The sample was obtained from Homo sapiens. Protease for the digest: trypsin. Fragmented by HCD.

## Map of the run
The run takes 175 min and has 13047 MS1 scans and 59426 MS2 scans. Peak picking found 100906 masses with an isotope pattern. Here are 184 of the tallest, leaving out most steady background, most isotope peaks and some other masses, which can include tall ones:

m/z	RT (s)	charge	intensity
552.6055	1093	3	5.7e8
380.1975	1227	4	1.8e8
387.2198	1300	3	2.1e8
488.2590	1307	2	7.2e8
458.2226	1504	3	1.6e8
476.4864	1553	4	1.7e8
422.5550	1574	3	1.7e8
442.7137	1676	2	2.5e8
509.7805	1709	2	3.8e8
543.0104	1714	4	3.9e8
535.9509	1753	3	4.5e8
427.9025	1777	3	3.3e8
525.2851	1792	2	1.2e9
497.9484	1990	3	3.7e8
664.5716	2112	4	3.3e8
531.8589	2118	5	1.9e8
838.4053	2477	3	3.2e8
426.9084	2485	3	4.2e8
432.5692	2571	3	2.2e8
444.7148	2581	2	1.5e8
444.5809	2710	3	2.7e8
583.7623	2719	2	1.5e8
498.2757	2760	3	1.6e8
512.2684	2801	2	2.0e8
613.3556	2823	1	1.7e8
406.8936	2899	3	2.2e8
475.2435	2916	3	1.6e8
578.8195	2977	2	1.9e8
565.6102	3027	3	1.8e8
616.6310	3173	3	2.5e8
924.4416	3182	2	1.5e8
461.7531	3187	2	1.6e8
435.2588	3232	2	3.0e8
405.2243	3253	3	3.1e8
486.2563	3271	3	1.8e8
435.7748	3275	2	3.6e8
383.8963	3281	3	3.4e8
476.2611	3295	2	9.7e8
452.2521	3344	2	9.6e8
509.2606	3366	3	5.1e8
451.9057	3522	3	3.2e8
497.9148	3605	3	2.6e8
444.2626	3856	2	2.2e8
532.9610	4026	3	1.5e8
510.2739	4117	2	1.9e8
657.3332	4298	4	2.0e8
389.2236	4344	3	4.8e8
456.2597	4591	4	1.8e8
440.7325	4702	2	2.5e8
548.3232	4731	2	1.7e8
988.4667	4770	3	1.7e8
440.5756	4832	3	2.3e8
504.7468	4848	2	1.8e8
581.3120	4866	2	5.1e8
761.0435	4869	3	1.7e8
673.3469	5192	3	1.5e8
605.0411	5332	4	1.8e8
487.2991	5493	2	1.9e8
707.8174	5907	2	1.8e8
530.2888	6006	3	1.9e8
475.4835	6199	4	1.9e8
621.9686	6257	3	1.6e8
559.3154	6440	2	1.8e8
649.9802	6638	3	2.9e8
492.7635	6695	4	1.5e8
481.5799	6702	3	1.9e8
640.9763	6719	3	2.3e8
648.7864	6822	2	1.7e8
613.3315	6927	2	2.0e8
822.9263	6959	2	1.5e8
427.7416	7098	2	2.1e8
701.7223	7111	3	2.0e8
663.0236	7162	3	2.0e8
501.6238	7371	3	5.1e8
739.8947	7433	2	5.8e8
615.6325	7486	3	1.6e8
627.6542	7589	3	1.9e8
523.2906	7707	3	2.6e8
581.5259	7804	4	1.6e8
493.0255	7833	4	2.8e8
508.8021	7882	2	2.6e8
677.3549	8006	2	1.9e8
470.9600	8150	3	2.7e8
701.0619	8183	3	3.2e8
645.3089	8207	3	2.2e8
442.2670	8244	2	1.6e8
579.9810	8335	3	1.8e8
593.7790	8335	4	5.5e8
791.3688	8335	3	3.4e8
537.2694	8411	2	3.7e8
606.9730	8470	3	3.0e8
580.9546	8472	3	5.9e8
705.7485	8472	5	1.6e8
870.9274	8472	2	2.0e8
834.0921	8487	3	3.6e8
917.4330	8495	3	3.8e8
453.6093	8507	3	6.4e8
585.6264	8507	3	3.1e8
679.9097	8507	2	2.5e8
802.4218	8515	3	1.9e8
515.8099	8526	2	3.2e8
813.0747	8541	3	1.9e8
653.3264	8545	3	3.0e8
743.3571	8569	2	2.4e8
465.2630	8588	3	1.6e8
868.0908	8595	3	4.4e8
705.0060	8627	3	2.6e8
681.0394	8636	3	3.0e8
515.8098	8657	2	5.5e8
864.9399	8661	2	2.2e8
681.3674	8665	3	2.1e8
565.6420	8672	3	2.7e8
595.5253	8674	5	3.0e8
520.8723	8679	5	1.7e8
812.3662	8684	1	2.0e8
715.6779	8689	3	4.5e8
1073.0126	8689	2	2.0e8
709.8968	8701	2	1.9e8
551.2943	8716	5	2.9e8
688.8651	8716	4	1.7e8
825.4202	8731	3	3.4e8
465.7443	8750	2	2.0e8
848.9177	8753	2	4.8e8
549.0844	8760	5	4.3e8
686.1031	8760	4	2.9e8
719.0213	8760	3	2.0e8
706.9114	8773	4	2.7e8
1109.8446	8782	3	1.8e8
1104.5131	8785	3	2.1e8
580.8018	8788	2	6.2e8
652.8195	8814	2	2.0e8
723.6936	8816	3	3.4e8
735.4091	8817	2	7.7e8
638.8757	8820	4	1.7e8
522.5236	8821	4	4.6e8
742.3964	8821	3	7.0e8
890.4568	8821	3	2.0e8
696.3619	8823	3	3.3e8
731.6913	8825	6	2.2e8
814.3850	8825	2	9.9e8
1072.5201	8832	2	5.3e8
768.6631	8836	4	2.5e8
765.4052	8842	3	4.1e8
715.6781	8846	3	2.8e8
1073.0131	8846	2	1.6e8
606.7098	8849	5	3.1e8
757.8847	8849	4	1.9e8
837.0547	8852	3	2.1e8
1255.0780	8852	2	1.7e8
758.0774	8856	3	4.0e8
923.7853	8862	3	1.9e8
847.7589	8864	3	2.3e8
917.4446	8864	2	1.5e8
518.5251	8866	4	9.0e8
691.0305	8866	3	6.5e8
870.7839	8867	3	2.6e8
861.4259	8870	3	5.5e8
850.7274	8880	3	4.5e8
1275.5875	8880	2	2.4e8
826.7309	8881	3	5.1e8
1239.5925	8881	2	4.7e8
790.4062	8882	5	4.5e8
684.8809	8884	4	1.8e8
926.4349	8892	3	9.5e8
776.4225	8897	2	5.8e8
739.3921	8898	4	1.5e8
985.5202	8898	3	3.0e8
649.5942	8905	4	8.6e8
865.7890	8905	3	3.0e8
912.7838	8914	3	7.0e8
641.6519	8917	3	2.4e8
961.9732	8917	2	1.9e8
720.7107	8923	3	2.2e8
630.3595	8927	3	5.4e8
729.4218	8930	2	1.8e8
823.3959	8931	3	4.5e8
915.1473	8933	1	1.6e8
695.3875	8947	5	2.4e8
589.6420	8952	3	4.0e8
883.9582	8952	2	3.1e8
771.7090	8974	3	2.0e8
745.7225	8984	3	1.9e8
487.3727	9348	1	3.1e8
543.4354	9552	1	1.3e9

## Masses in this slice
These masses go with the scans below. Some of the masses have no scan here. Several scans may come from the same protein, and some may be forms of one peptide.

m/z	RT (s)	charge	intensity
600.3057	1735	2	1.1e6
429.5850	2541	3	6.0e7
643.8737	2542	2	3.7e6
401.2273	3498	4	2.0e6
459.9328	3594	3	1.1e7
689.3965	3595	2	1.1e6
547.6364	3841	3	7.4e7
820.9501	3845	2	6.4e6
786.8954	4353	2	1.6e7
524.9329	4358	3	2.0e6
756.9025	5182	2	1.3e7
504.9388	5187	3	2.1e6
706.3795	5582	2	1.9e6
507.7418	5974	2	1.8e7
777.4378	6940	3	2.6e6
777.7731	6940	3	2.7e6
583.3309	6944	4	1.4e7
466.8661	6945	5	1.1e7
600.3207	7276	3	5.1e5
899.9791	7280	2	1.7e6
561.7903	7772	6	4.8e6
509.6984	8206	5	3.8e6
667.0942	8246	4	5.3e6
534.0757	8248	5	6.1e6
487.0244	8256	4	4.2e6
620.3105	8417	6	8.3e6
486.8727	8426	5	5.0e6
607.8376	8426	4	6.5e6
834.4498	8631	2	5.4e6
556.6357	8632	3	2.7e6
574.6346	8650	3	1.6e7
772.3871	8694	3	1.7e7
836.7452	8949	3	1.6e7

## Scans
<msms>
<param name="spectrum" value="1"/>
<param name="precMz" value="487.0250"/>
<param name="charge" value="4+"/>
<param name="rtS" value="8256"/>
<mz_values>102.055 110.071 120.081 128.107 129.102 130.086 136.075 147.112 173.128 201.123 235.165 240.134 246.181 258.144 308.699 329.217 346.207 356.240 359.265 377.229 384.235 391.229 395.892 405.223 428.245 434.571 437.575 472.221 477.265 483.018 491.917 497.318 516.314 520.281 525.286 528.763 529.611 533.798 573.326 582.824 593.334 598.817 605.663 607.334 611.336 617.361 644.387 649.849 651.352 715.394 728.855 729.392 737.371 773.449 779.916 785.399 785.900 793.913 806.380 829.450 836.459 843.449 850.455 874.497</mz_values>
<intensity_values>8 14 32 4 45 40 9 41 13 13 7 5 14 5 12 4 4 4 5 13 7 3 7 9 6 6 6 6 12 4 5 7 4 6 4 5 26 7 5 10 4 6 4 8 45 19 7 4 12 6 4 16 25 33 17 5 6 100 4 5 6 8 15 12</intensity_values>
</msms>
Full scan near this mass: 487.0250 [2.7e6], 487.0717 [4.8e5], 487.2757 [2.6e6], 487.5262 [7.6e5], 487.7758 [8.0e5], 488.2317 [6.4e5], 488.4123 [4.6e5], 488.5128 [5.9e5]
Match: INRIFHERFPFELVK - 0.50 or INRIFHERFPFEIVK - 0.50
Source protein: Dynamin-1 (DNM1, Q05193) (or a close relative)
Fragment matches (best match): 147.112 (y1), 246.181 (y2), 359.265 (y3), 582.824 (y9++), 651.352 (y10++), 434.571 (y10+++), 573.326 (y13+++), 611.336 (y14+++), 384.235 (b3), 497.318 (b4), 644.387 (b5), 391.229 (b6++), 533.798 (b8++), 607.334 (b9++), 405.223 (b9+++), 437.575 (b10+++), 729.392 (b11++), 793.913 (b12++), 529.611 (b12+++), 850.455 (b13++), 129.102 (y1-H2O), 130.086 (y1-NH3), 617.361 (y5-H2O), 715.394 (y6-NH3), 525.286 (b8-NH3++), 598.817 (b9-NH3++), 785.399 (b12-NH3++), 356.240 (a3), 102.055 (immonium E), 110.071 (immonium H), 120.081 (immonium F), 785.900 (b12-NH3++ iso1)

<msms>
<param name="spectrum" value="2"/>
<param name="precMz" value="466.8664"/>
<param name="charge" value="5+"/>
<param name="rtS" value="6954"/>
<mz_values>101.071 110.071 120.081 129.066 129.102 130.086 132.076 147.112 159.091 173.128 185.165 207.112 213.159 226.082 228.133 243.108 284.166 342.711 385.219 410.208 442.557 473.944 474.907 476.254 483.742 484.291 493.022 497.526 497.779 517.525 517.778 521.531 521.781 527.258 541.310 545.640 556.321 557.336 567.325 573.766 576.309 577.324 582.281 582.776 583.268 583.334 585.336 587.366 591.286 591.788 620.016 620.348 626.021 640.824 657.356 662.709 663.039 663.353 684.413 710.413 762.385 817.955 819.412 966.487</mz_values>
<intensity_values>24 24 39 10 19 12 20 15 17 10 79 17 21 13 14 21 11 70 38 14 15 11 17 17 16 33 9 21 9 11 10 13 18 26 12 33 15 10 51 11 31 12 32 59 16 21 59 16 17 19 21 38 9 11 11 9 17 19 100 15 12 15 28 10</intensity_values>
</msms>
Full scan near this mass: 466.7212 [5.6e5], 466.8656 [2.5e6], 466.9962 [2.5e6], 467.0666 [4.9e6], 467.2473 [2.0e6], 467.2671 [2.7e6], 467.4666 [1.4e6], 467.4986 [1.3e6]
Match: VLNQQLTNHIRDTLPGLRNK - 0.90
Source protein: Dynamin-1 (DNM1, Q05193)
Fragment matches: 147.112 (y1), 587.366 (y5), 684.413 (y6), 342.711 (y6++), 585.336 (y10++), 710.413 (y12++), 473.944 (y12+++), 817.955 (y14++), 545.640 (y14+++), 583.334 (y15+++), 626.021 (y16+++), 213.159 (b2), 129.102 (y1-H2O), 130.086 (y1-NH3), 185.165 (a2), 101.071 (immonium Q), 110.071 (immonium H)
Another precursor seems to contribute: RLDVTVQSFGWSDRAK (4+), giving 385.219 (b3), 484.291 (b4), 576.309 (y5), 762.385 (y6), 819.412 (y7)

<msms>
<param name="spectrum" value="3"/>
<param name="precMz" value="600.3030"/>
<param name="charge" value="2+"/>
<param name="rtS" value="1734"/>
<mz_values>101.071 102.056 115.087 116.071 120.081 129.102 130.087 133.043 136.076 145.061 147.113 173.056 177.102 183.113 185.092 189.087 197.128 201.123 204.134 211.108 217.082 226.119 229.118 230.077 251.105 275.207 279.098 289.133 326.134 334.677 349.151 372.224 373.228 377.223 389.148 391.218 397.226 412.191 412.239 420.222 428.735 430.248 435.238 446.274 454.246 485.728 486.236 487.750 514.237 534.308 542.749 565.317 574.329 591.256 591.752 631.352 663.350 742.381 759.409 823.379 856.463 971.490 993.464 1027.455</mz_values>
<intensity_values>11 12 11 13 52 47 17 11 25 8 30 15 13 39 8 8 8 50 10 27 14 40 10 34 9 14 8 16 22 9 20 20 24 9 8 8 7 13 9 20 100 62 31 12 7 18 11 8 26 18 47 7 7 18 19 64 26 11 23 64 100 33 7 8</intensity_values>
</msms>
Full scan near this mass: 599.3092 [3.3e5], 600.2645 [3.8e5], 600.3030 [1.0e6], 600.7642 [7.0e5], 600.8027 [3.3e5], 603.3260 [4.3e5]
Match: EVDPQGQRTIG - 0.99
Source protein: Dynamin-1 (DNM1, Q05193)
Fragment matches: 446.274 (y4), 574.329 (y5), 631.352 (y6), 759.409 (y7), 856.463 (y8), 428.735 (y8++), 971.490 (y9), 229.118 (b2), 742.381 (y7-NH3), 420.222 (y8-NH3++), 211.108 (b2-H2O), 326.134 (b3-H2O), 102.056 (a1), 201.123 (a2), 101.071 (immonium Q)

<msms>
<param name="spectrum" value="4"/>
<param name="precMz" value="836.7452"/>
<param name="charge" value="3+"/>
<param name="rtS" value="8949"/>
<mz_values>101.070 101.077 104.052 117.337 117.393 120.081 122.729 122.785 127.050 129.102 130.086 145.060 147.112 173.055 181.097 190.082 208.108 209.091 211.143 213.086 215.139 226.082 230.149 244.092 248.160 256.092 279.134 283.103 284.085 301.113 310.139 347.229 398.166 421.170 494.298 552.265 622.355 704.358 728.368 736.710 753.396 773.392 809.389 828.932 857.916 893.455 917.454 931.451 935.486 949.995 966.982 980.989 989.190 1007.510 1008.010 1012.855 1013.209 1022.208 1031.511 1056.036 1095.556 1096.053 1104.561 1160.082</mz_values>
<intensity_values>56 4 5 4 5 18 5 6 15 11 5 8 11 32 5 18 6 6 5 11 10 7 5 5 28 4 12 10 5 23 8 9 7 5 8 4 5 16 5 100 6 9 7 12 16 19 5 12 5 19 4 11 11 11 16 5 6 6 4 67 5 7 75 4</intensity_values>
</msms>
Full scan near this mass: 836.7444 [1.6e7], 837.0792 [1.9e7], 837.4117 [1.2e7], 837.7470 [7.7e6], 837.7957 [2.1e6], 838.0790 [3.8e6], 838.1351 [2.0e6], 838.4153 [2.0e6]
Match: GDQPPDIEFQIRDMLMQFVTK - 0.99
Source protein: Dynamin-1 (DNM1, Q05193)
Fragment matches: 147.112 (y1), 248.160 (y2), 347.229 (y3), 494.298 (y4), 622.355 (y5), 753.396 (y6), 828.932 (y13++), 893.455 (y14++), 949.995 (y15++), 1007.510 (y16++), 1056.036 (y17++), 1104.561 (y18++), 736.710 (y18+++), 173.055 (b2), 301.113 (b3), 398.166 (b4), 129.102 (y1-H2O), 130.086 (y1-NH3), 230.149 (y2-H2O), 1095.556 (y18-H2O++), 1096.053 (y18-NH3++), 1160.082 (y19-NH3++), 283.103 (b3-H2O), 284.085 (b3-NH3), 145.060 (a2), 213.086 (int PD), 244.092 (int DQ), 310.139 (int PPD), 552.265 (int PPDIE), 101.070 (immonium Q), 104.052 (immonium M), 120.081 (immonium F), 1008.010 (y16++ iso1)

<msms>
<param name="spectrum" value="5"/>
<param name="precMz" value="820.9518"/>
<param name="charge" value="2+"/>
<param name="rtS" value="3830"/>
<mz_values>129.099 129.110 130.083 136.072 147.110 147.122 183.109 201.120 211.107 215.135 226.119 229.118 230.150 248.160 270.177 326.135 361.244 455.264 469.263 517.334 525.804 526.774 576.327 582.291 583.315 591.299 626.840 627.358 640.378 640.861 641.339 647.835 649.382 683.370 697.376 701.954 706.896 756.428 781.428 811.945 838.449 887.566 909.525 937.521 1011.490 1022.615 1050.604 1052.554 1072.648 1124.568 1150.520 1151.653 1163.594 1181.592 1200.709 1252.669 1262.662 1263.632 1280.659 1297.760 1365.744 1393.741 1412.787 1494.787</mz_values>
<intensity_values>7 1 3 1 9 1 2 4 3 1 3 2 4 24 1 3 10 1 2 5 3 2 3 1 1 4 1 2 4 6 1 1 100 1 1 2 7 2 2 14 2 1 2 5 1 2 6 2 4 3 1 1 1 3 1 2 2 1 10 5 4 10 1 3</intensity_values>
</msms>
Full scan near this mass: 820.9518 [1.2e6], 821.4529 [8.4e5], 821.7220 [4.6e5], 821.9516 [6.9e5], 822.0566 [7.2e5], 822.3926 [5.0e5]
Against scan 3, this peptide measures about 441.30 Da heavier. Shared peaks include that scan's b2. Shifted by that mass, divided by the ion's charge: that scan's y4 to 887.566 (y8 here), y6 to 1072.648 (y10 here), y7 to 1200.709 (y11 here), y8 to 1297.760 (y12 here), y8++ to 649.382 (y12++ here).
Match: EVDPQGQRTIGVITK - 0.99
Source protein: Dynamin-1 (DNM1, Q05193)
Fragment matches: 248.160 (y2), 361.244 (y3), 517.334 (y5), 887.566 (y8), 1072.648 (y10), 1200.709 (y11), 1297.760 (y12), 649.382 (y12++), 1412.787 (y13), 706.896 (y13++), 756.428 (y14++), 229.118 (b2), 1011.490 (b9), 1124.568 (b10), 1181.592 (b11), 591.299 (b11++), 1280.659 (b12), 1393.741 (b13), 697.376 (b13++), 1494.787 (b14), 230.150 (y2-H2O), 640.378 (y12-H2O++), 211.107 (b2-H2O), 326.135 (b3-H2O), 582.291 (b11-H2O++), 1263.632 (b12-NH3), 1252.669 (a12), 1365.744 (a13), 811.945 (prec-H2O++), 226.119 (int PQ)

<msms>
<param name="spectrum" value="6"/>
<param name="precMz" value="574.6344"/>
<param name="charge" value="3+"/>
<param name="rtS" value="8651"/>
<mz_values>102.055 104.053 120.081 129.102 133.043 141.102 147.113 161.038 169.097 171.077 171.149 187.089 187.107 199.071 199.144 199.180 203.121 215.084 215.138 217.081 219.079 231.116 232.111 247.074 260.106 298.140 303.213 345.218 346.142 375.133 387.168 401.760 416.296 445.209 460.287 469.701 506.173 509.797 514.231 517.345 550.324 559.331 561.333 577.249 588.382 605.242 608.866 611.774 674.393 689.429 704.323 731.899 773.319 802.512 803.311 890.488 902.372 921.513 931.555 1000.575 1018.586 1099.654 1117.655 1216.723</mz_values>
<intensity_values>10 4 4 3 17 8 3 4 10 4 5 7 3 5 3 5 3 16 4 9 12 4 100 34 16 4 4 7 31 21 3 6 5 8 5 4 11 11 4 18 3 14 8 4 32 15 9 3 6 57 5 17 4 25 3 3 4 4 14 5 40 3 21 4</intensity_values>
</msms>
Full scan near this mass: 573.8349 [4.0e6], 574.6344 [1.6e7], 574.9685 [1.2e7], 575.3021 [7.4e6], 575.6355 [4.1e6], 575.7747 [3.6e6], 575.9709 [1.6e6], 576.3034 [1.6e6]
Match: C[+57.0215]VDMVVSELTATIRK - 0.99
Source protein: a variant or close relative of Dynamin-1 (DNM1, Q05193)
Fragment matches: 147.113 (y1), 303.213 (y2), 416.296 (y3), 517.345 (y4), 588.382 (y5), 689.429 (y6), 345.218 (y6++), 802.512 (y7), 401.760 (y7++), 931.555 (y8), 1018.586 (y9), 509.797 (y9++), 1117.655 (y10), 559.331 (y10++), 1216.723 (y11), 608.866 (y11++), 731.899 (y13++), 260.106 (b2), 375.133 (b3), 506.173 (b4), 605.242 (b5), 129.102 (y1-H2O), 1000.575 (y9-H2O), 1099.654 (y10-H2O), 550.324 (y10-H2O++), 902.372 (b8-H2O), 133.043 (a1), 232.111 (a2), 577.249 (a5), 169.097 (int VS-H2O), 171.149 (int VV-CO), 187.107 (int VS), 199.071 (int SE-H2O), 199.144 (int VV), 203.121 (int MV-CO), 215.138 (int LT), 217.081 (int SE), 219.079 (int DM-CO), 231.116 (int MV), 247.074 (int DM), 346.142 (int VDM), 445.209 (int VDMV), 102.055 (immonium E), 104.053 (immonium M)

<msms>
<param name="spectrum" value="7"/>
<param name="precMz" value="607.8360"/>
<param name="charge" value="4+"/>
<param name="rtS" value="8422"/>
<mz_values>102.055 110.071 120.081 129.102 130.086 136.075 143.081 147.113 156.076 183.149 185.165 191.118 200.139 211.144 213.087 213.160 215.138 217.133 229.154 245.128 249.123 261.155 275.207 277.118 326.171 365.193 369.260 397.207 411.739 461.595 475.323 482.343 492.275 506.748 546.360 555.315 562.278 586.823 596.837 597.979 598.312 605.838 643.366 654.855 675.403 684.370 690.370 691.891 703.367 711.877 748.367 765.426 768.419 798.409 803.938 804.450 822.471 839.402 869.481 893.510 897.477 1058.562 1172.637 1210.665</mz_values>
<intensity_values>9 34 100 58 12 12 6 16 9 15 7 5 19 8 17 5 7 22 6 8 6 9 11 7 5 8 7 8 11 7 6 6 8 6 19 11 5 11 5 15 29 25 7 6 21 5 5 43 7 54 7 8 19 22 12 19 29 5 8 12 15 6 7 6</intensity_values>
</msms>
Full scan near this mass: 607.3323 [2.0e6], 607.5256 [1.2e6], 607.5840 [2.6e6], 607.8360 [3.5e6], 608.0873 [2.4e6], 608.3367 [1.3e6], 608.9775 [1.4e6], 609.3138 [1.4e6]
Match: NIHGIRTGLFTPDLAFEATVKK - 0.99
Source protein: a variant or close relative of Dynamin-1 (DNM1, Q05193)
Fragment matches: 147.113 (y1), 275.207 (y2), 475.323 (y4), 546.360 (y5), 675.403 (y6), 822.471 (y7), 411.739 (y7++), 893.510 (y8), 869.481 (y16++), 365.193 (b3), 555.315 (b10++), 1210.665 (b11), 605.838 (b11++), 711.877 (b13++), 768.419 (b14++), 803.938 (b15++), 129.102 (y1-H2O), 130.086 (y1-NH3), 596.837 (b11-H2O++), 703.367 (b13-NH3++), 200.139 (a2), 213.087 (int PD), 249.123 (int FT), 277.118 (int FE), 326.171 (int PDL), 397.207 (int PDLA), 102.055 (immonium E), 110.071 (immonium H), 120.081 (immonium F)

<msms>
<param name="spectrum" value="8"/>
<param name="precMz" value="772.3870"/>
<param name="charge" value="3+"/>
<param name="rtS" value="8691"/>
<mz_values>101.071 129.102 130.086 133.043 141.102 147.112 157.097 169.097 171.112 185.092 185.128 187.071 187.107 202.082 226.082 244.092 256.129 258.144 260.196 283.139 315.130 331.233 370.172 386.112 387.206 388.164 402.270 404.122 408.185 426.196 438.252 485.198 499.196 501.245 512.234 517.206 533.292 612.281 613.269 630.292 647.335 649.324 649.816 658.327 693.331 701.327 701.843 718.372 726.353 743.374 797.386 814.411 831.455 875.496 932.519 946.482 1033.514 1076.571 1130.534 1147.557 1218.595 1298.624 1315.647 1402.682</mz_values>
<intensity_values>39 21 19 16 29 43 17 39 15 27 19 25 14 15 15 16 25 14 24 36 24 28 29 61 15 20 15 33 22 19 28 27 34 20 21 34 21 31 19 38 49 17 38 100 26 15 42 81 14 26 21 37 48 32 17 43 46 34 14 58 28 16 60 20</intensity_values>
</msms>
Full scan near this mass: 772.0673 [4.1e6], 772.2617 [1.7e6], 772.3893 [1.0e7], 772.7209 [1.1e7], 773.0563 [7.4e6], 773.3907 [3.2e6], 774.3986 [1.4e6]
Match: ENC[+57.0215]LILAVSPANSDLANSDALK - 0.99
Source protein: Dynamin-1 (DNM1, Q05193)
Fragment matches: 147.112 (y1), 260.196 (y2), 331.233 (y3), 533.292 (y5), 647.335 (y6), 718.372 (y7), 831.455 (y8), 946.482 (y9), 1033.514 (y10), 1147.557 (y11), 1218.595 (y12), 1315.647 (y13), 658.327 (y13++), 1402.682 (y14), 701.843 (y14++), 244.092 (b2), 404.122 (b3), 517.206 (b4), 630.292 (b5), 743.374 (b6), 814.411 (b7), 129.102 (y1-H2O), 130.086 (y1-NH3), 258.144 (y5-H2O++), 1130.534 (y11-NH3), 1298.624 (y13-NH3), 649.324 (y13-H2O++), 649.816 (y13-NH3++), 693.331 (y14-NH3++), 226.082 (b2-H2O), 386.112 (b3-H2O), 499.196 (b4-H2O), 612.281 (b5-H2O), 613.269 (b5-NH3), 726.353 (b6-NH3), 797.386 (b7-NH3), 141.102 (int PA-CO), 157.097 (int SP-CO), 169.097 (int PA), 171.112 (int AV), 185.092 (int SP), 185.128 (int LA), 187.071 (int DA), 187.107 (int VS), 202.082 (int NS), 256.129 (int SPA), 283.139 (int PAN), 370.172 (int SPAN), 387.206 (int C[+57.0215]LI), 388.164 (int NC[+57.0215]L), 485.198 (int PANSD), 501.245 (int NC[+57.0215]LI), 133.043 (immonium C(cam))

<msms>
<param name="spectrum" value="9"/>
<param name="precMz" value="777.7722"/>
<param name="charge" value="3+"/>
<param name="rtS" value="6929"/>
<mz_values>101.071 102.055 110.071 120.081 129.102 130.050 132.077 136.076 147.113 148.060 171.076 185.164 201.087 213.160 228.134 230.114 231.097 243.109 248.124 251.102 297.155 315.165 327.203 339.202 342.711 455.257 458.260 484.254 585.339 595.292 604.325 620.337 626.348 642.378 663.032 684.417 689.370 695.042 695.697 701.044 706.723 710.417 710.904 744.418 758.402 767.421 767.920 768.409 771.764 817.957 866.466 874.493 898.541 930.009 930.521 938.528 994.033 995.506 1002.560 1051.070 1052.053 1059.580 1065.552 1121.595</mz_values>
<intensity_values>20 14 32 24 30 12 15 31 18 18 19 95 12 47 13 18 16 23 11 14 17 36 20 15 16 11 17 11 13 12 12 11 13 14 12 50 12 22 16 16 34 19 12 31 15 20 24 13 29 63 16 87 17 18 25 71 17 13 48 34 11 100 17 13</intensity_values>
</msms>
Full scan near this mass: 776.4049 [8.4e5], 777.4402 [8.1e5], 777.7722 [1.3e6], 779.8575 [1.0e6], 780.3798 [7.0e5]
Match: VLNQQLTNHIRDTLPGLRNK as its M+1 isotope - 0.99
Source protein: Dynamin-1 (DNM1, Q05193)
Fragment matches: 147.113 (y1), 684.417 (y6), 342.711 (y6++), 898.541 (y8), 585.339 (y10++), 710.417 (y12++), 817.957 (y14++), 874.493 (y15++), 938.528 (y16++), 1002.560 (y17++), 1059.580 (y18++), 706.723 (y18+++), 744.418 (y19+++), 213.160 (b2), 327.203 (b3), 455.257 (b4), 767.421 (b13++), 129.102 (y1-H2O), 930.009 (y16-NH3++), 994.033 (y17-NH3++), 1051.070 (y18-NH3++), 758.402 (b13-H2O++), 185.164 (a2), 771.764 (prec-NH3+++), 228.134 (int LN), 243.109 (int NQ), 484.254 (int LNQQ), 101.071 (immonium Q), 110.071 (immonium H), 767.920 (b13++ iso1)

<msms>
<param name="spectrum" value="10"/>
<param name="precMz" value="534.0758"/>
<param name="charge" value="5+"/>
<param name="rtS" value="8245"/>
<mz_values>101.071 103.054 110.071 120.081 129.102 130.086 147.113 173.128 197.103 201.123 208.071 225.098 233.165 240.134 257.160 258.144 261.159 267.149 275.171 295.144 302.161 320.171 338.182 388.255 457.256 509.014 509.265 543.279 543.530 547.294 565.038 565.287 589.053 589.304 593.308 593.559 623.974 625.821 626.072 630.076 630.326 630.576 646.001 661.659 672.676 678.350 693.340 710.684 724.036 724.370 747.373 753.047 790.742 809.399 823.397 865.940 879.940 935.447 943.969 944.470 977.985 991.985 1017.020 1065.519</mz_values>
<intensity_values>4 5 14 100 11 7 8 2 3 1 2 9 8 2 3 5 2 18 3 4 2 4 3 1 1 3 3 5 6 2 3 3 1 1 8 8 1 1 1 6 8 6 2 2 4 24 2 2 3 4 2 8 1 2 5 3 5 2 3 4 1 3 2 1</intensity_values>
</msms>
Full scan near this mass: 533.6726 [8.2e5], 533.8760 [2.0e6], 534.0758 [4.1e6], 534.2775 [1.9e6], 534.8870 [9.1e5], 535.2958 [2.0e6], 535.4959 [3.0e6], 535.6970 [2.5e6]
Match: FFLSHPSYRHLADRMGTPYLQK as its M+2 isotope - 0.90
Source protein: Dynamin-1 (DNM1, Q05193)
Fragment matches: 147.113 (y1), 275.171 (y2), 388.255 (y3), 547.294 (y9++), 646.001 (y16+++), 1017.020 (y17++), 678.350 (y17+++), 724.036 (y18+++), 753.047 (y19+++), 790.742 (y20+++), 295.144 (b2), 129.102 (y1-H2O), 130.086 (y1-NH3), 257.160 (y2-H2O), 258.144 (y2-NH3), 267.149 (a2), 173.128 (int LS-CO), 197.103 (int SH-CO), 201.123 (int LS), 225.098 (int SH), 233.165 (int FL-CO), 261.159 (int FL), 320.171 (int YR), 338.182 (int LSH), 101.071 (immonium Q), 110.071 (immonium H), 120.081 (immonium F), 724.370 (y18+++ iso1)

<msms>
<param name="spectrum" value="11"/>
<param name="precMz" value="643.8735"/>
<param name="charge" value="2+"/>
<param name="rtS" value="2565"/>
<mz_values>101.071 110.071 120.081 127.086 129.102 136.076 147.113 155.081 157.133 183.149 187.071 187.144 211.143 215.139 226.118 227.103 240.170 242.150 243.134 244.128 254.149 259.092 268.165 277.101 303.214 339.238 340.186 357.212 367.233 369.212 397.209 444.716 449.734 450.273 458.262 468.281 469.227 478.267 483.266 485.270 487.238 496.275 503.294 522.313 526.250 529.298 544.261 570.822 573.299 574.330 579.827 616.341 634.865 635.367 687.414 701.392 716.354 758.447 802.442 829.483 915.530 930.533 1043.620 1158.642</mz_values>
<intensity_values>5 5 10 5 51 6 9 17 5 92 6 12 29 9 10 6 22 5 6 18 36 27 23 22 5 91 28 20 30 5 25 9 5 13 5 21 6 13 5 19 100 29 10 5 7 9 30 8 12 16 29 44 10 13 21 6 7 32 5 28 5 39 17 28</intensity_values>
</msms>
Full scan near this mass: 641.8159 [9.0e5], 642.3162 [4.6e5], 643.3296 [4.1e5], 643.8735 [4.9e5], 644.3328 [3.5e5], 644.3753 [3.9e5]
Match: KDITAALAAERK - 0.99
Source protein: Dynamin-1 (DNM1, Q05193)
Fragment matches: 147.113 (y1), 303.214 (y2), 503.294 (y4), 574.330 (y5), 687.414 (y6), 758.447 (y7), 829.483 (y8), 930.533 (y9), 1043.620 (y10), 522.313 (y10++), 1158.642 (y11), 579.827 (y11++), 244.128 (b2), 357.212 (b3), 458.262 (b4), 529.298 (b5), 570.822 (b11++), 129.102 (y1-H2O), 226.118 (b2-H2O), 227.103 (b2-NH3), 340.186 (b3-NH3), 634.865 (prec-H2O++), 635.367 (prec-NH3++)

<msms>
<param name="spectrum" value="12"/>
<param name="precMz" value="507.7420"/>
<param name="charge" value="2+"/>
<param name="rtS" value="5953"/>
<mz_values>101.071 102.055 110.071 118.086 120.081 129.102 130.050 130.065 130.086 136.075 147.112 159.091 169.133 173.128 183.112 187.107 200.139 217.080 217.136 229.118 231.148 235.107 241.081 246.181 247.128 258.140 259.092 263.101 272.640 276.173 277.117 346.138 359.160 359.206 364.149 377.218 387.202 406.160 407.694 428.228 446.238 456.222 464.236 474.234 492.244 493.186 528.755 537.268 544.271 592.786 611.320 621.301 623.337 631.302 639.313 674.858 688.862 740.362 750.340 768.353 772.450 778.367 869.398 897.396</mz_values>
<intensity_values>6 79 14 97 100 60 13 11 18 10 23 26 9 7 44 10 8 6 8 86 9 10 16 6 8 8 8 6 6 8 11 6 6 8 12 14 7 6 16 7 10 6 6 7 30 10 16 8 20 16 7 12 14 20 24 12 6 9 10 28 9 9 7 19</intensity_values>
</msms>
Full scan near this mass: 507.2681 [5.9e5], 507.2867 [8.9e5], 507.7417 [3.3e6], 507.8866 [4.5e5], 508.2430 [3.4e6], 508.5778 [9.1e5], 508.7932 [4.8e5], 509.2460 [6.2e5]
Match: KFTDFEEV - 0.99
Source protein: Dynamin-1 (DNM1, Q05193)
Fragment matches: 118.086 (y1), 247.128 (y2), 276.173 (b2), 377.218 (b3), 492.244 (b4), 639.313 (b5), 768.353 (b6), 897.396 (b7), 229.118 (y2-H2O), 359.206 (b3-H2O), 474.234 (b4-H2O), 621.301 (b5-H2O), 750.340 (b6-H2O), 611.320 (a5), 740.362 (a6), 869.398 (a7), 346.138 (int FTD-H2O), 364.149 (int FTD), 406.160 (int FEE), 102.055 (immonium E), 120.081 (immonium F)

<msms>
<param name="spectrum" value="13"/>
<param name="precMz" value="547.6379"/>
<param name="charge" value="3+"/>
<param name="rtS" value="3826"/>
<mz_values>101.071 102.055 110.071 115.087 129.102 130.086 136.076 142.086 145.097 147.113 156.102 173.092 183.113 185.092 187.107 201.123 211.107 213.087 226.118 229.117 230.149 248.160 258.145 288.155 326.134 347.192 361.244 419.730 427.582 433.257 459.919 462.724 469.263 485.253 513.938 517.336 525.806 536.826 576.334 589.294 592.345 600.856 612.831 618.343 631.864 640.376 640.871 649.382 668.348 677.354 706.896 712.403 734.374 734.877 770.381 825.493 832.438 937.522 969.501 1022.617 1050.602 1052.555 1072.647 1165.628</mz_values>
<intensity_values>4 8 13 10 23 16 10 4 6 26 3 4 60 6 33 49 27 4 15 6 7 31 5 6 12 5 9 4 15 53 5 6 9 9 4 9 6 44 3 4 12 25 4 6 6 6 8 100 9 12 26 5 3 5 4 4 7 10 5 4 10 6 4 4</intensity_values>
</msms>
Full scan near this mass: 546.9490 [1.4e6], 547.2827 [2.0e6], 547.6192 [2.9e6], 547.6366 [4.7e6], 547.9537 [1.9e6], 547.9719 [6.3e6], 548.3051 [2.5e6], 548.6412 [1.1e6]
Same neutral mass as scan 5, at another charge and at about the same time. The peaks in common include scan 5's b2, y2, y3, y5, y10, y12++ and y13++.
Match: EVDPQGQRTIGVITK - 0.99
Source protein: Dynamin-1 (DNM1, Q05193)
Fragment matches: 147.113 (y1), 248.160 (y2), 361.244 (y3), 517.336 (y5), 1072.647 (y10), 536.826 (y10++), 600.856 (y11++), 649.382 (y12++), 433.257 (y12+++), 706.896 (y13++), 229.117 (b2), 129.102 (y1-H2O), 130.086 (y1-NH3), 230.149 (y2-H2O), 592.345 (y11-NH3++), 640.376 (y12-H2O++), 640.871 (y12-NH3++), 211.107 (b2-H2O), 326.134 (b3-H2O), 102.055 (a1), 201.123 (a2), 185.092 (int DP-CO), 213.087 (int DP), 226.118 (int PQ), 668.348 (int PQGQRT), 101.071 (immonium Q)

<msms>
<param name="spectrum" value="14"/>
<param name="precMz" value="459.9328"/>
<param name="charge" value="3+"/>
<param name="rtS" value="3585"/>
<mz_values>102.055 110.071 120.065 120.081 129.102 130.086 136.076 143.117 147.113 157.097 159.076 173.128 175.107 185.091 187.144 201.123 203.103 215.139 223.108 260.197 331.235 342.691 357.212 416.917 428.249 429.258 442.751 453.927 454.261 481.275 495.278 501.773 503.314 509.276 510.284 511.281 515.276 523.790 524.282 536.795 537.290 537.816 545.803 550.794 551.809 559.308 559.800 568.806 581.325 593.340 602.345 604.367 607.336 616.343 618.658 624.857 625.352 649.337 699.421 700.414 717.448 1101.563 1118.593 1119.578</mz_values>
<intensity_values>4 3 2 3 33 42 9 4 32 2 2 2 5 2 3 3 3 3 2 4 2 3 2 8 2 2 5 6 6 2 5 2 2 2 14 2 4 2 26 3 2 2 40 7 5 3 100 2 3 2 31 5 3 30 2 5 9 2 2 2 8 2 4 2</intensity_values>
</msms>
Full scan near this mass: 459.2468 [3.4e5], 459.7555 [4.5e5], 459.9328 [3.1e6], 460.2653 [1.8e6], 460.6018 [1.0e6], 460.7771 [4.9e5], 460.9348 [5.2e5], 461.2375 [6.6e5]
Match: ELRREISYAIK - 0.99
Source protein: Dynamin-1 (DNM1, Q05193) (or a close relative)
Fragment matches: 147.113 (y1), 260.197 (y2), 331.235 (y3), 581.325 (y5), 416.917 (y10+++), 342.691 (b5++), 442.751 (b7++), 524.282 (b8++), 1118.593 (b9), 559.800 (b9++), 616.343 (b10++), 129.102 (y1-H2O), 130.086 (y1-NH3), 481.275 (y8-H2O++), 515.276 (b8-H2O++), 1101.563 (b9-NH3), 550.794 (b9-H2O++), 607.336 (b10-H2O++), 102.055 (a1), 215.139 (a2), 453.927 (prec-H2O+++), 454.261 (prec-NH3+++), 173.128 (int IS-CO), 201.123 (int IS), 136.076 (immonium Y)

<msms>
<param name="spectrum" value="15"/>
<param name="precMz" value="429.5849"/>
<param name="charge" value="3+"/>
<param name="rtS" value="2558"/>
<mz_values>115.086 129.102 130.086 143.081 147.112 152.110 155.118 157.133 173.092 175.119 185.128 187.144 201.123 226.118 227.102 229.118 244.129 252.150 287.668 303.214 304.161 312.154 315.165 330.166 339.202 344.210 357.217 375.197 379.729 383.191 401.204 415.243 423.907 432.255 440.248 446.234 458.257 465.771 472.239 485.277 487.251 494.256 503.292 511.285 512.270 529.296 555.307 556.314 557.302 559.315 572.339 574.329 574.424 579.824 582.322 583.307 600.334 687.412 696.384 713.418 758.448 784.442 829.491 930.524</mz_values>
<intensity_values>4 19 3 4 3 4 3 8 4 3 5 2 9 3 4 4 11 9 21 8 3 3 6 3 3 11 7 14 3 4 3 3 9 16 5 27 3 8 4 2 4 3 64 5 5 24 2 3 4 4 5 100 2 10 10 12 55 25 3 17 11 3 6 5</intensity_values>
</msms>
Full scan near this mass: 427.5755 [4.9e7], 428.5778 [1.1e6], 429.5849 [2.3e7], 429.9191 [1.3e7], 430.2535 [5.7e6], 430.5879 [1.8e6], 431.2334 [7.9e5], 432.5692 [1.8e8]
Same neutral mass as scan 11, in a different charge state and at about the same time. Recurring here: scan 11's y2, y4, y5, y6, y7, y8, y9 and y11++.
Match: KDITAALAAERK - 0.99
Source protein: Dynamin-1 (DNM1, Q05193)
Fragment matches: 147.112 (y1), 303.214 (y2), 152.110 (y2++), 432.255 (y3), 503.292 (y4), 252.150 (y4++), 574.329 (y5), 287.668 (y5++), 687.412 (y6), 344.210 (y6++), 758.448 (y7), 379.729 (y7++), 829.491 (y8), 415.243 (y8++), 930.524 (y9), 465.771 (y9++), 579.824 (y11++), 244.129 (b2), 357.217 (b3), 458.257 (b4), 529.296 (b5), 600.334 (b6), 713.418 (b7), 129.102 (y1-H2O), 130.086 (y1-NH3), 485.277 (y4-H2O), 556.314 (y5-H2O), 557.302 (y5-NH3), 226.118 (b2-H2O), 227.102 (b2-NH3), 339.202 (b3-H2O), 440.248 (b4-H2O), 511.285 (b5-H2O), 512.270 (b5-NH3), 582.322 (b6-H2O), 583.307 (b6-NH3), 696.384 (b7-NH3), 572.339 (a6), 423.907 (prec-NH3+++), 115.086 (int AA-CO), 143.081 (int AA), 157.133 (int AL-CO), 173.092 (int TA), 185.128 (int AL), 201.123 (int DI-CO), 229.118 (int DI), 312.154 (int DIT-H2O), 330.166 (int DIT), 401.204 (int DITA)

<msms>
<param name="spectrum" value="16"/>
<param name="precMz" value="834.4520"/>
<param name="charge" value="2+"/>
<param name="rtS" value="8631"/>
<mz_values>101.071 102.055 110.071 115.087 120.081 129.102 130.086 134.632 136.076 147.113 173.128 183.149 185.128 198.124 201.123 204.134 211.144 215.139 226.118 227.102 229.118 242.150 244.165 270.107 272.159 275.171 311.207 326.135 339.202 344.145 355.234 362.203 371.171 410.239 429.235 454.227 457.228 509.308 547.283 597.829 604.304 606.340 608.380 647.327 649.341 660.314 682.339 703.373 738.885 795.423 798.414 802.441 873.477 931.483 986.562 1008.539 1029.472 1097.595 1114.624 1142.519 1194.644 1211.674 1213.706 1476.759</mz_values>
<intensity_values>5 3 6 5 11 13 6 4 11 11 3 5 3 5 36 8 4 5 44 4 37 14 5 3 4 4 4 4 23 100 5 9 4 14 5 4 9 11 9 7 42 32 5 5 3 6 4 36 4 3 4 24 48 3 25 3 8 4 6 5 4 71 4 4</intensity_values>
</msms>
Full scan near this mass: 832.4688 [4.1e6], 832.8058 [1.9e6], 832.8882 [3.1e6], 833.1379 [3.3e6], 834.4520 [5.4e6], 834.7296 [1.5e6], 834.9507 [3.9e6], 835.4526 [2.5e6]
Match: DLDLPQIAVVGGQSAGK - 0.99
Source protein: Dynamin-1 (DNM1, Q05193)
Fragment matches: 147.113 (y1), 204.134 (y2), 275.171 (y3), 362.203 (y4), 547.283 (y6), 604.304 (y7), 703.373 (y8), 802.441 (y9), 873.477 (y10), 986.562 (y11), 1114.624 (y12), 1211.674 (y13), 606.340 (y13++), 229.118 (b2), 344.145 (b3), 457.228 (b4), 682.339 (b6), 795.423 (b7), 129.102 (y1-H2O), 130.086 (y1-NH3), 1097.595 (y12-NH3), 1194.644 (y13-NH3), 597.829 (y13-NH3++), 326.135 (b3-H2O), 201.123 (a2), 429.235 (a4), 183.149 (int LP-CO), 185.128 (int IA), 198.124 (int PQ-CO), 211.144 (int LP), 226.118 (int PQ), 242.150 (int QI), 339.202 (int LPQ), 410.239 (int PQIA), 454.227 (int DLPQ), 509.308 (int PQIAV), 608.380 (int PQIAVV), 101.071 (immonium Q)

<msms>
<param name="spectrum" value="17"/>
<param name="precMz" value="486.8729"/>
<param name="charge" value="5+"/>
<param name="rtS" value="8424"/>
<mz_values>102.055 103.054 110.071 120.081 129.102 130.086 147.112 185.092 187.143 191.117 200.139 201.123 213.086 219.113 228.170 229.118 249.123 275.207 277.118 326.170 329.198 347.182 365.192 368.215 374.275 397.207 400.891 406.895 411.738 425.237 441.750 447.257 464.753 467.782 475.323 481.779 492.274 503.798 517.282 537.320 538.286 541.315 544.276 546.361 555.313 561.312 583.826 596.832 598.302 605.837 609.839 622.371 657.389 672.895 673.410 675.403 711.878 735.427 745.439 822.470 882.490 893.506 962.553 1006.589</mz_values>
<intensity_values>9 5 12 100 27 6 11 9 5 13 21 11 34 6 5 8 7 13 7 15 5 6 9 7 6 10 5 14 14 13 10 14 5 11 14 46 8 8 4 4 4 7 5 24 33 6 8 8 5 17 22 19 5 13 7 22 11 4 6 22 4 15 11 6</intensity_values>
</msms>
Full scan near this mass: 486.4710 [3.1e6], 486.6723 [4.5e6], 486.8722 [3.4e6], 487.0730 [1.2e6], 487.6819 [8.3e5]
Match: NIHGIRTGLFTPDLAFEATVKK as its M+2 isotope - 0.99
Source protein: a variant or close relative of Dynamin-1 (DNM1, Q05193)
Fragment matches: 147.112 (y1), 275.207 (y2), 374.275 (y3), 475.323 (y4), 546.361 (y5), 675.403 (y6), 822.470 (y7), 411.738 (y7++), 893.506 (y8), 447.257 (y8++), 1006.589 (y9), 503.798 (y9++), 561.312 (y10++), 609.839 (y11++), 406.895 (y11+++), 365.192 (b3), 425.237 (b8++), 962.553 (b9), 481.779 (b9++), 555.313 (b10++), 605.837 (b11++), 711.878 (b13++), 129.102 (y1-H2O), 130.086 (y1-NH3), 657.389 (y6-H2O), 329.198 (y6-H2O++), 347.182 (b3-H2O), 517.282 (b5-H2O), 596.832 (b11-H2O++), 200.139 (a2), 185.092 (int PD-CO), 191.117 (int AF-CO), 201.123 (int TV), 213.086 (int PD), 219.113 (int AF), 228.170 (int VK), 229.118 (int DL), 249.123 (int FT), 277.118 (int FE), 326.170 (int PDL), 397.207 (int PDLA), 544.276 (int PDLAF), 102.055 (immonium E), 110.071 (immonium H), 120.081 (immonium F)

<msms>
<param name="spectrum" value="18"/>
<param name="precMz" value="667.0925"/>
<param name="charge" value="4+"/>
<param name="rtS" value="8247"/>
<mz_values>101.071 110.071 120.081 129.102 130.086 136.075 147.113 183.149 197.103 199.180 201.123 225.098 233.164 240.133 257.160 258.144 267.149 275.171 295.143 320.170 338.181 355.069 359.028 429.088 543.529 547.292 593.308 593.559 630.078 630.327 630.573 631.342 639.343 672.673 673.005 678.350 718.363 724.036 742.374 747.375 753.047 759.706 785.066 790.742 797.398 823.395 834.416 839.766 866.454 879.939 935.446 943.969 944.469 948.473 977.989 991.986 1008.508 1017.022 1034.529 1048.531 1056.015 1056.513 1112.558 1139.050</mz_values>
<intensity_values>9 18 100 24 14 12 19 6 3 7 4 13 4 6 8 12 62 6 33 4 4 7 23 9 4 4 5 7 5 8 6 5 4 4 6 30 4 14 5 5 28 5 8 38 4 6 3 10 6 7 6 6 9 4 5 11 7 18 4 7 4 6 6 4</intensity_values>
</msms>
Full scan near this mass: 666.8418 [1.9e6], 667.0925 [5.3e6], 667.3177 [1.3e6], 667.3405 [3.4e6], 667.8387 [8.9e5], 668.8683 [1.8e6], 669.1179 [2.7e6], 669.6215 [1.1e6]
Match: FFLSHPSYRHLADRMGTPYLQK as its M+1 isotope - 0.90
Source protein: Dynamin-1 (DNM1, Q05193)
Fragment matches: 147.113 (y1), 275.171 (y2), 547.292 (y9++), 1017.022 (y17++), 678.350 (y17+++), 724.036 (y18+++), 753.047 (y19+++), 790.742 (y20+++), 593.308 (y20++++), 839.766 (y21+++), 630.078 (y21++++), 295.143 (b2), 673.005 (b17+++), 1139.050 (b19++), 759.706 (b19+++), 797.398 (b20+++), 129.102 (y1-H2O), 130.086 (y1-NH3), 257.160 (y2-H2O), 258.144 (y2-NH3), 631.342 (y5-NH3), 1008.508 (y17-NH3++), 267.149 (a2), 197.103 (int SH-CO), 201.123 (int LS), 225.098 (int SH), 320.170 (int YR), 338.181 (int LSH), 101.071 (immonium Q), 110.071 (immonium H), 120.081 (immonium F), 136.075 (immonium Y), 593.559 (y20++++ iso1), 630.327 (y21++++ iso1), 630.573 (y21++++ iso2)

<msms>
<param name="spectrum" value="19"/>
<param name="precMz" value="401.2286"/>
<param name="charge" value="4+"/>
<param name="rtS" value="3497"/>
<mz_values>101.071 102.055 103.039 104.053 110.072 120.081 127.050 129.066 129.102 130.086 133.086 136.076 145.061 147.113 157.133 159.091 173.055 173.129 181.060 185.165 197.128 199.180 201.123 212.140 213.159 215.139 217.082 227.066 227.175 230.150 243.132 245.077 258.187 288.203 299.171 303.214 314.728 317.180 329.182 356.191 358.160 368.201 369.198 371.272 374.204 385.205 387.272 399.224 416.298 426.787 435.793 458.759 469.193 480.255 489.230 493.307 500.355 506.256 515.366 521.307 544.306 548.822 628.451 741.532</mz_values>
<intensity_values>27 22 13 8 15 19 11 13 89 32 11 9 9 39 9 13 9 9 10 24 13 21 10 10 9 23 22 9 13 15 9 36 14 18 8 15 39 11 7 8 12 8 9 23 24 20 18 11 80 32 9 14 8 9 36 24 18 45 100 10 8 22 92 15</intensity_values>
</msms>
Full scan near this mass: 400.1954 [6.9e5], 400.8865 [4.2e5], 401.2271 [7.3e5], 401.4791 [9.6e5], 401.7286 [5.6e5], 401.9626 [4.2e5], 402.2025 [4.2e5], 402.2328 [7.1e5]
Match: KTSGN[+0.9840]QDEILVIRK - 0.60 or KTSGNQDEILVIRK as its M+1 isotope - 0.25
Source protein: Dynamin-1 (DNM1, Q05193)
Fragment matches (best match): 147.113 (y1), 303.214 (y2), 416.298 (y3), 515.366 (y4), 258.187 (y4++), 628.451 (y5), 314.728 (y5++), 741.532 (y6), 371.272 (y6++), 435.793 (y7++), 493.307 (y8++), 230.150 (b2), 317.180 (b3), 374.204 (b4), 489.230 (b5), 129.102 (y1-H2O), 130.086 (y1-NH3), 426.787 (y7-H2O++), 548.822 (y9-NH3++), 212.140 (b2-H2O), 299.171 (b3-H2O), 356.191 (b4-H2O), 127.050 (int SG-H2O), 145.061 (int SG), 173.055 (int GN[+0.9840]), 185.165 (int LV-CO), 199.180 (int IL-CO), 213.159 (int LV), 215.139 (int EI-CO), 217.082 (int DE-CO), 227.066 (int DE-H2O), 227.175 (int IL), 243.132 (int EI), 245.077 (int DE), 358.160 (int DEI), 101.071 (immonium Q), 102.055 (immonium E)

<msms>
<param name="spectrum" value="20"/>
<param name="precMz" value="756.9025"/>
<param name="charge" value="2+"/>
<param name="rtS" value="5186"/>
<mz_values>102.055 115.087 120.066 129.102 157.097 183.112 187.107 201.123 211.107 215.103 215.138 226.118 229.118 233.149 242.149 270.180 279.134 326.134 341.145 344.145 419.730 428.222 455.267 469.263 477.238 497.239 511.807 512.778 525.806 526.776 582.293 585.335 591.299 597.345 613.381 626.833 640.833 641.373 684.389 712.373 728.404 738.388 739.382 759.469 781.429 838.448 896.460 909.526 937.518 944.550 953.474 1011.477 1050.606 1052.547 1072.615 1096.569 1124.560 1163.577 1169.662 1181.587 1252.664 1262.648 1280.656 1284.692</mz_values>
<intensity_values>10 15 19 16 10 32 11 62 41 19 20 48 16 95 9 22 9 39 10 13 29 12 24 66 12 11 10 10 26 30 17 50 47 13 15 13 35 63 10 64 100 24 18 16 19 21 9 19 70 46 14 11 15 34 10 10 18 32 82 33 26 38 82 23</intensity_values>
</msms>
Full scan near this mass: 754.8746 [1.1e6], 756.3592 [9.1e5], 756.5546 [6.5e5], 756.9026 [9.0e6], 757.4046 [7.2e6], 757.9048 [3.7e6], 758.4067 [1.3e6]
Against scan 5, this peptide measures about 128.10 Da lighter. The peaks in common include scan 5's b2, b9, b10, b11, b11++ and b12. Moved by the same mass: that scan's y2 to 120.066 (y1 here), y3 to 233.149 (y2 here), y8 to 759.469 (y7 here), y10 to 944.550 (y9 here), y11 to 1072.615 (y10 here).
Match: EVDPQGQRTIGVIT - 0.99
Source protein: Dynamin-1 (DNM1, Q05193)
Fragment matches: 120.066 (y1), 233.149 (y2), 759.469 (y7), 944.550 (y9), 1072.615 (y10), 1169.662 (y11), 585.335 (y11++), 1284.692 (y12), 229.118 (b2), 344.145 (b3), 1011.477 (b9), 1124.560 (b10), 1181.587 (b11), 591.299 (b11++), 1280.656 (b12), 640.833 (b12++), 215.138 (y2-H2O), 211.107 (b2-H2O), 326.134 (b3-H2O), 497.239 (b9-H2O++), 1163.577 (b11-H2O), 582.293 (b11-H2O++), 1262.648 (b12-H2O), 102.055 (a1), 201.123 (a2), 1096.569 (a10), 1252.664 (a12), 129.102 (int GV-CO), 157.097 (int GV), 187.107 (int VD-CO), 215.103 (int VD), 226.118 (int PQ), 270.180 (int IGV), 341.145 (int DPQ)

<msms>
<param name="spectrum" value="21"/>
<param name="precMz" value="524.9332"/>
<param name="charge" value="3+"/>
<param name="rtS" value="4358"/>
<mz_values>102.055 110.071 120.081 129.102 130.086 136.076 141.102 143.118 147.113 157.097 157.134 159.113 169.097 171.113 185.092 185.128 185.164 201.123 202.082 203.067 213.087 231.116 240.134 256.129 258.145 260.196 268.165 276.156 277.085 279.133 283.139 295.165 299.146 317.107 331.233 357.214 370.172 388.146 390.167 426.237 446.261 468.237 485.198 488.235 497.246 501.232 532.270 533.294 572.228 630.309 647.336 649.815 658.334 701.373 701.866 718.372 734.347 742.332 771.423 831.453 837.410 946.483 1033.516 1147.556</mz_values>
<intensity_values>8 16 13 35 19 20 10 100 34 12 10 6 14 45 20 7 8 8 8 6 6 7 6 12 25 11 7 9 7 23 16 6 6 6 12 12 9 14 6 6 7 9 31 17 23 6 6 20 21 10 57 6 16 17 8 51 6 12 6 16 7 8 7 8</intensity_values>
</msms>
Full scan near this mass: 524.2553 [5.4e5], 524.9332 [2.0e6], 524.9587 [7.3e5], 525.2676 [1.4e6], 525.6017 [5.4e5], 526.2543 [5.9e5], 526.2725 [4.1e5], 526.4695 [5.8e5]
Against scan 8, the neutral mass is about 742.36 Da lighter. The peaks in common include scan 8's y5, y6, y7, y8, y9, y10, y11 and y13++.
Match: AVSPANSDLANSDALK - 0.99
Source protein: Dynamin-1 (DNM1, Q05193)
Fragment matches: 147.113 (y1), 260.196 (y2), 331.233 (y3), 446.261 (y4), 533.294 (y5), 647.336 (y6), 718.372 (y7), 831.453 (y8), 946.483 (y9), 1033.516 (y10), 1147.556 (y11), 658.334 (y13++), 171.113 (b2), 258.145 (b3), 426.237 (b5), 742.332 (b8), 129.102 (y1-H2O), 130.086 (y1-NH3), 630.309 (y6-NH3), 649.815 (y13-NH3++), 240.134 (b3-H2O), 837.410 (b9-H2O), 143.118 (a2), 141.102 (int PA-CO), 157.097 (int SP-CO), 157.134 (int LA-CO), 169.097 (int PA), 185.092 (int SP), 185.128 (int LA), 202.082 (int NS), 203.067 (int SD), 256.129 (int SPA), 283.139 (int PAN), 317.107 (int NSD), 370.172 (int SPAN), 388.146 (int ANSD), 485.198 (int PANSD)

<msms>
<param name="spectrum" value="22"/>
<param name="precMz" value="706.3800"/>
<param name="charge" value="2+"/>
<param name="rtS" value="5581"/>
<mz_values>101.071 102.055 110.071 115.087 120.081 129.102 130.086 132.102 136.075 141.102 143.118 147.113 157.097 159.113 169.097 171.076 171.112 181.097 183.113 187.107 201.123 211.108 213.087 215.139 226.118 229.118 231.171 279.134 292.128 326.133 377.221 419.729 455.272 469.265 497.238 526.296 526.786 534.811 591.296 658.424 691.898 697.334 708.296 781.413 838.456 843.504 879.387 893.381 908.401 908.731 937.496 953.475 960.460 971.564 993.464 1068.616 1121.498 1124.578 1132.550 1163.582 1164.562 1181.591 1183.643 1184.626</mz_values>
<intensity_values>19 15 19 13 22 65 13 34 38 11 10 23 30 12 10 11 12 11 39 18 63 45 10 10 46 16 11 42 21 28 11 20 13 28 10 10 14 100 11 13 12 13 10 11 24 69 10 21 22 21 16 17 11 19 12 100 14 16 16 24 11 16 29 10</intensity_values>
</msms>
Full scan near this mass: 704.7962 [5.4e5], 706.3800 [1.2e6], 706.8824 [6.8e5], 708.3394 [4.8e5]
Against scan 20, this peptide measures about 101.05 Da lighter. Recurring here: scan 20's b2, b10, b11 and b11++. Moved by the same mass: that scan's y2 to 132.102 (y1 here), y7 to 658.424 (y6 here), y9 to 843.504 (y8 here), y10 to 971.564 (y9 here), y11 to 1068.616 (y10 here).
Match: EVDPQGQRTIGVI - 0.99
Source protein: Dynamin-1 (DNM1, Q05193)
Fragment matches: 132.102 (y1), 231.171 (y2), 658.424 (y6), 843.504 (y8), 971.564 (y9), 1068.616 (y10), 534.811 (y10++), 1183.643 (y11), 229.118 (b2), 1124.578 (b10), 1181.591 (b11), 591.296 (b11++), 526.296 (y10-NH3++), 211.108 (b2-H2O), 326.133 (b3-H2O), 497.238 (b9-H2O++), 1163.582 (b11-H2O), 1164.562 (b11-NH3), 102.055 (a1), 201.123 (a2), 129.102 (int GV-CO), 143.118 (int IG-CO), 157.097 (int GV), 171.112 (int IG), 213.087 (int DP), 215.139 (int TI), 226.118 (int PQ), 101.071 (immonium Q)

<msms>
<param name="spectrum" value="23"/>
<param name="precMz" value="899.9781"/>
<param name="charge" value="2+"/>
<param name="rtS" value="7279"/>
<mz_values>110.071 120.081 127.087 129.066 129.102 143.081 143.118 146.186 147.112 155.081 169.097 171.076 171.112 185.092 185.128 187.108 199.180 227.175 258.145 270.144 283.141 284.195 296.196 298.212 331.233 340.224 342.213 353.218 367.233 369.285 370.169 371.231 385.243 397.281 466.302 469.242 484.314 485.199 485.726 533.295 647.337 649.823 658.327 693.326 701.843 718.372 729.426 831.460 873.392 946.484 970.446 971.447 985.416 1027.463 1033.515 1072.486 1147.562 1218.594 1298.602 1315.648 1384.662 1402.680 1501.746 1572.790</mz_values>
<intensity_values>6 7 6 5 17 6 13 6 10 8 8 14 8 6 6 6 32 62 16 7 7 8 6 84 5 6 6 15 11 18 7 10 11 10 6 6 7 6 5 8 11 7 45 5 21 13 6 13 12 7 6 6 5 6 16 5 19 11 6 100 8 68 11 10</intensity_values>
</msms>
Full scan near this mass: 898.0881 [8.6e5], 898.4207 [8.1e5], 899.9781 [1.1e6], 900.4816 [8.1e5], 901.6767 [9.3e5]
Relative to scan 21, the neutral mass is about 226.16 Da heavier. Shared peaks include that scan's y5, y6, y7, y8, y9, y10, y11 and y13++. Moved by the same mass: scan 21's b2 to 397.281 (b4 here), b3 to 484.314 (b5 here).
Match: ILAVSPANSDLANSDALK - 0.99
Source protein: Dynamin-1 (DNM1, Q05193)
Fragment matches: 147.112 (y1), 331.233 (y3), 533.295 (y5), 647.337 (y6), 718.372 (y7), 831.460 (y8), 946.484 (y9), 1033.515 (y10), 1147.562 (y11), 1218.594 (y12), 1315.648 (y13), 658.327 (y13++), 1402.680 (y14), 701.843 (y14++), 1501.746 (y15), 1572.790 (y16), 227.175 (b2), 298.212 (b3), 397.281 (b4), 484.314 (b5), 129.102 (y1-H2O), 1384.662 (y14-H2O), 693.326 (y14-NH3++), 466.302 (b5-H2O), 199.180 (a2), 369.285 (a4), 143.118 (int AV-CO), 169.097 (int PA), 171.112 (int AV), 185.092 (int SP), 185.128 (int LA), 187.108 (int VS), 258.145 (int AVS), 283.141 (int PAN), 284.195 (int LAV), 371.231 (int LAVS), 485.199 (int PANSD)

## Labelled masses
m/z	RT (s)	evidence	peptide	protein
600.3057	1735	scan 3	EVDPQGQRTIG	DNM1
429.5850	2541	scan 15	KDITAALAAERK	DNM1
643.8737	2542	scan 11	KDITAALAAERK	DNM1
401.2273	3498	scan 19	KTSGN[+0.9840]QDEILVIRK (uncertain)	DNM1
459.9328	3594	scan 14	ELRREISYAIK	DNM1 (or a close relative)
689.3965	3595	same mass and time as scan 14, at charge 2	ELRREISYAIK	DNM1 (or a close relative)
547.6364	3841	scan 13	EVDPQGQRTIGVITK	DNM1
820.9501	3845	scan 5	EVDPQGQRTIGVITK	DNM1
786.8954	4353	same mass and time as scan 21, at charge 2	AVSPANSDLANSDALK	DNM1
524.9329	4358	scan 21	AVSPANSDLANSDALK	DNM1
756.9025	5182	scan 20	EVDPQGQRTIGVIT	DNM1
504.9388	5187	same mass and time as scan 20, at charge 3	EVDPQGQRTIGVIT	DNM1
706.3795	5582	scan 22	EVDPQGQRTIGVI	DNM1
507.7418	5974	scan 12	KFTDFEEV	DNM1
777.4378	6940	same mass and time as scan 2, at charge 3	VLNQQLTNHIRDTLPGLRNK	DNM1
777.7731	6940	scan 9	VLNQQLTNHIRDTLPGLRNK as its M+1 isotope	DNM1
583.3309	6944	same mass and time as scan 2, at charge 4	VLNQQLTNHIRDTLPGLRNK	DNM1
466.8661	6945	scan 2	VLNQQLTNHIRDTLPGLRNK	DNM1
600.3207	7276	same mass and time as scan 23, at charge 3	ILAVSPANSDLANSDALK	DNM1
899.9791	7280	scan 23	ILAVSPANSDLANSDALK	DNM1
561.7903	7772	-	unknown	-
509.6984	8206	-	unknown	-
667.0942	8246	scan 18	FFLSHPSYRHLADRMGTPYLQK as its M+1 isotope	DNM1
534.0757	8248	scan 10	FFLSHPSYRHLADRMGTPYLQK as its M+2 isotope	DNM1
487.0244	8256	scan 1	INRIFHERFPFELVK (I or L uncertain)	DNM1 (or a close relative)
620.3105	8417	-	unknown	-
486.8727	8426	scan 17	NIHGIRTGLFTPDLAFEATVKK as its M+2 isotope	a variant or close relative of DNM1
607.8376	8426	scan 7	NIHGIRTGLFTPDLAFEATVKK	a variant or close relative of DNM1
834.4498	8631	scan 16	DLDLPQIAVVGGQSAGK	DNM1
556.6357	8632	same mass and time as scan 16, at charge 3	DLDLPQIAVVGGQSAGK	DNM1
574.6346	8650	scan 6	C[+57.0215]VDMVVSELTATIRK	a variant or close relative of DNM1
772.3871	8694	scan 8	ENC[+57.0215]LILAVSPANSDLANSDALK	DNM1
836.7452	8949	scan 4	GDQPPDIEFQIRDMLMQFVTK	DNM1

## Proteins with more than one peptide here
- Scans 1, 2, 3, 4, 5, 6, 7, 8, 9, 10, 11, 12, 13, 14, 15, 16, 17, 18, 19, 20, 21, 22 and 23: 18 peptides of Dynamin-1 (DNM1, Q05193) or of its close relatives.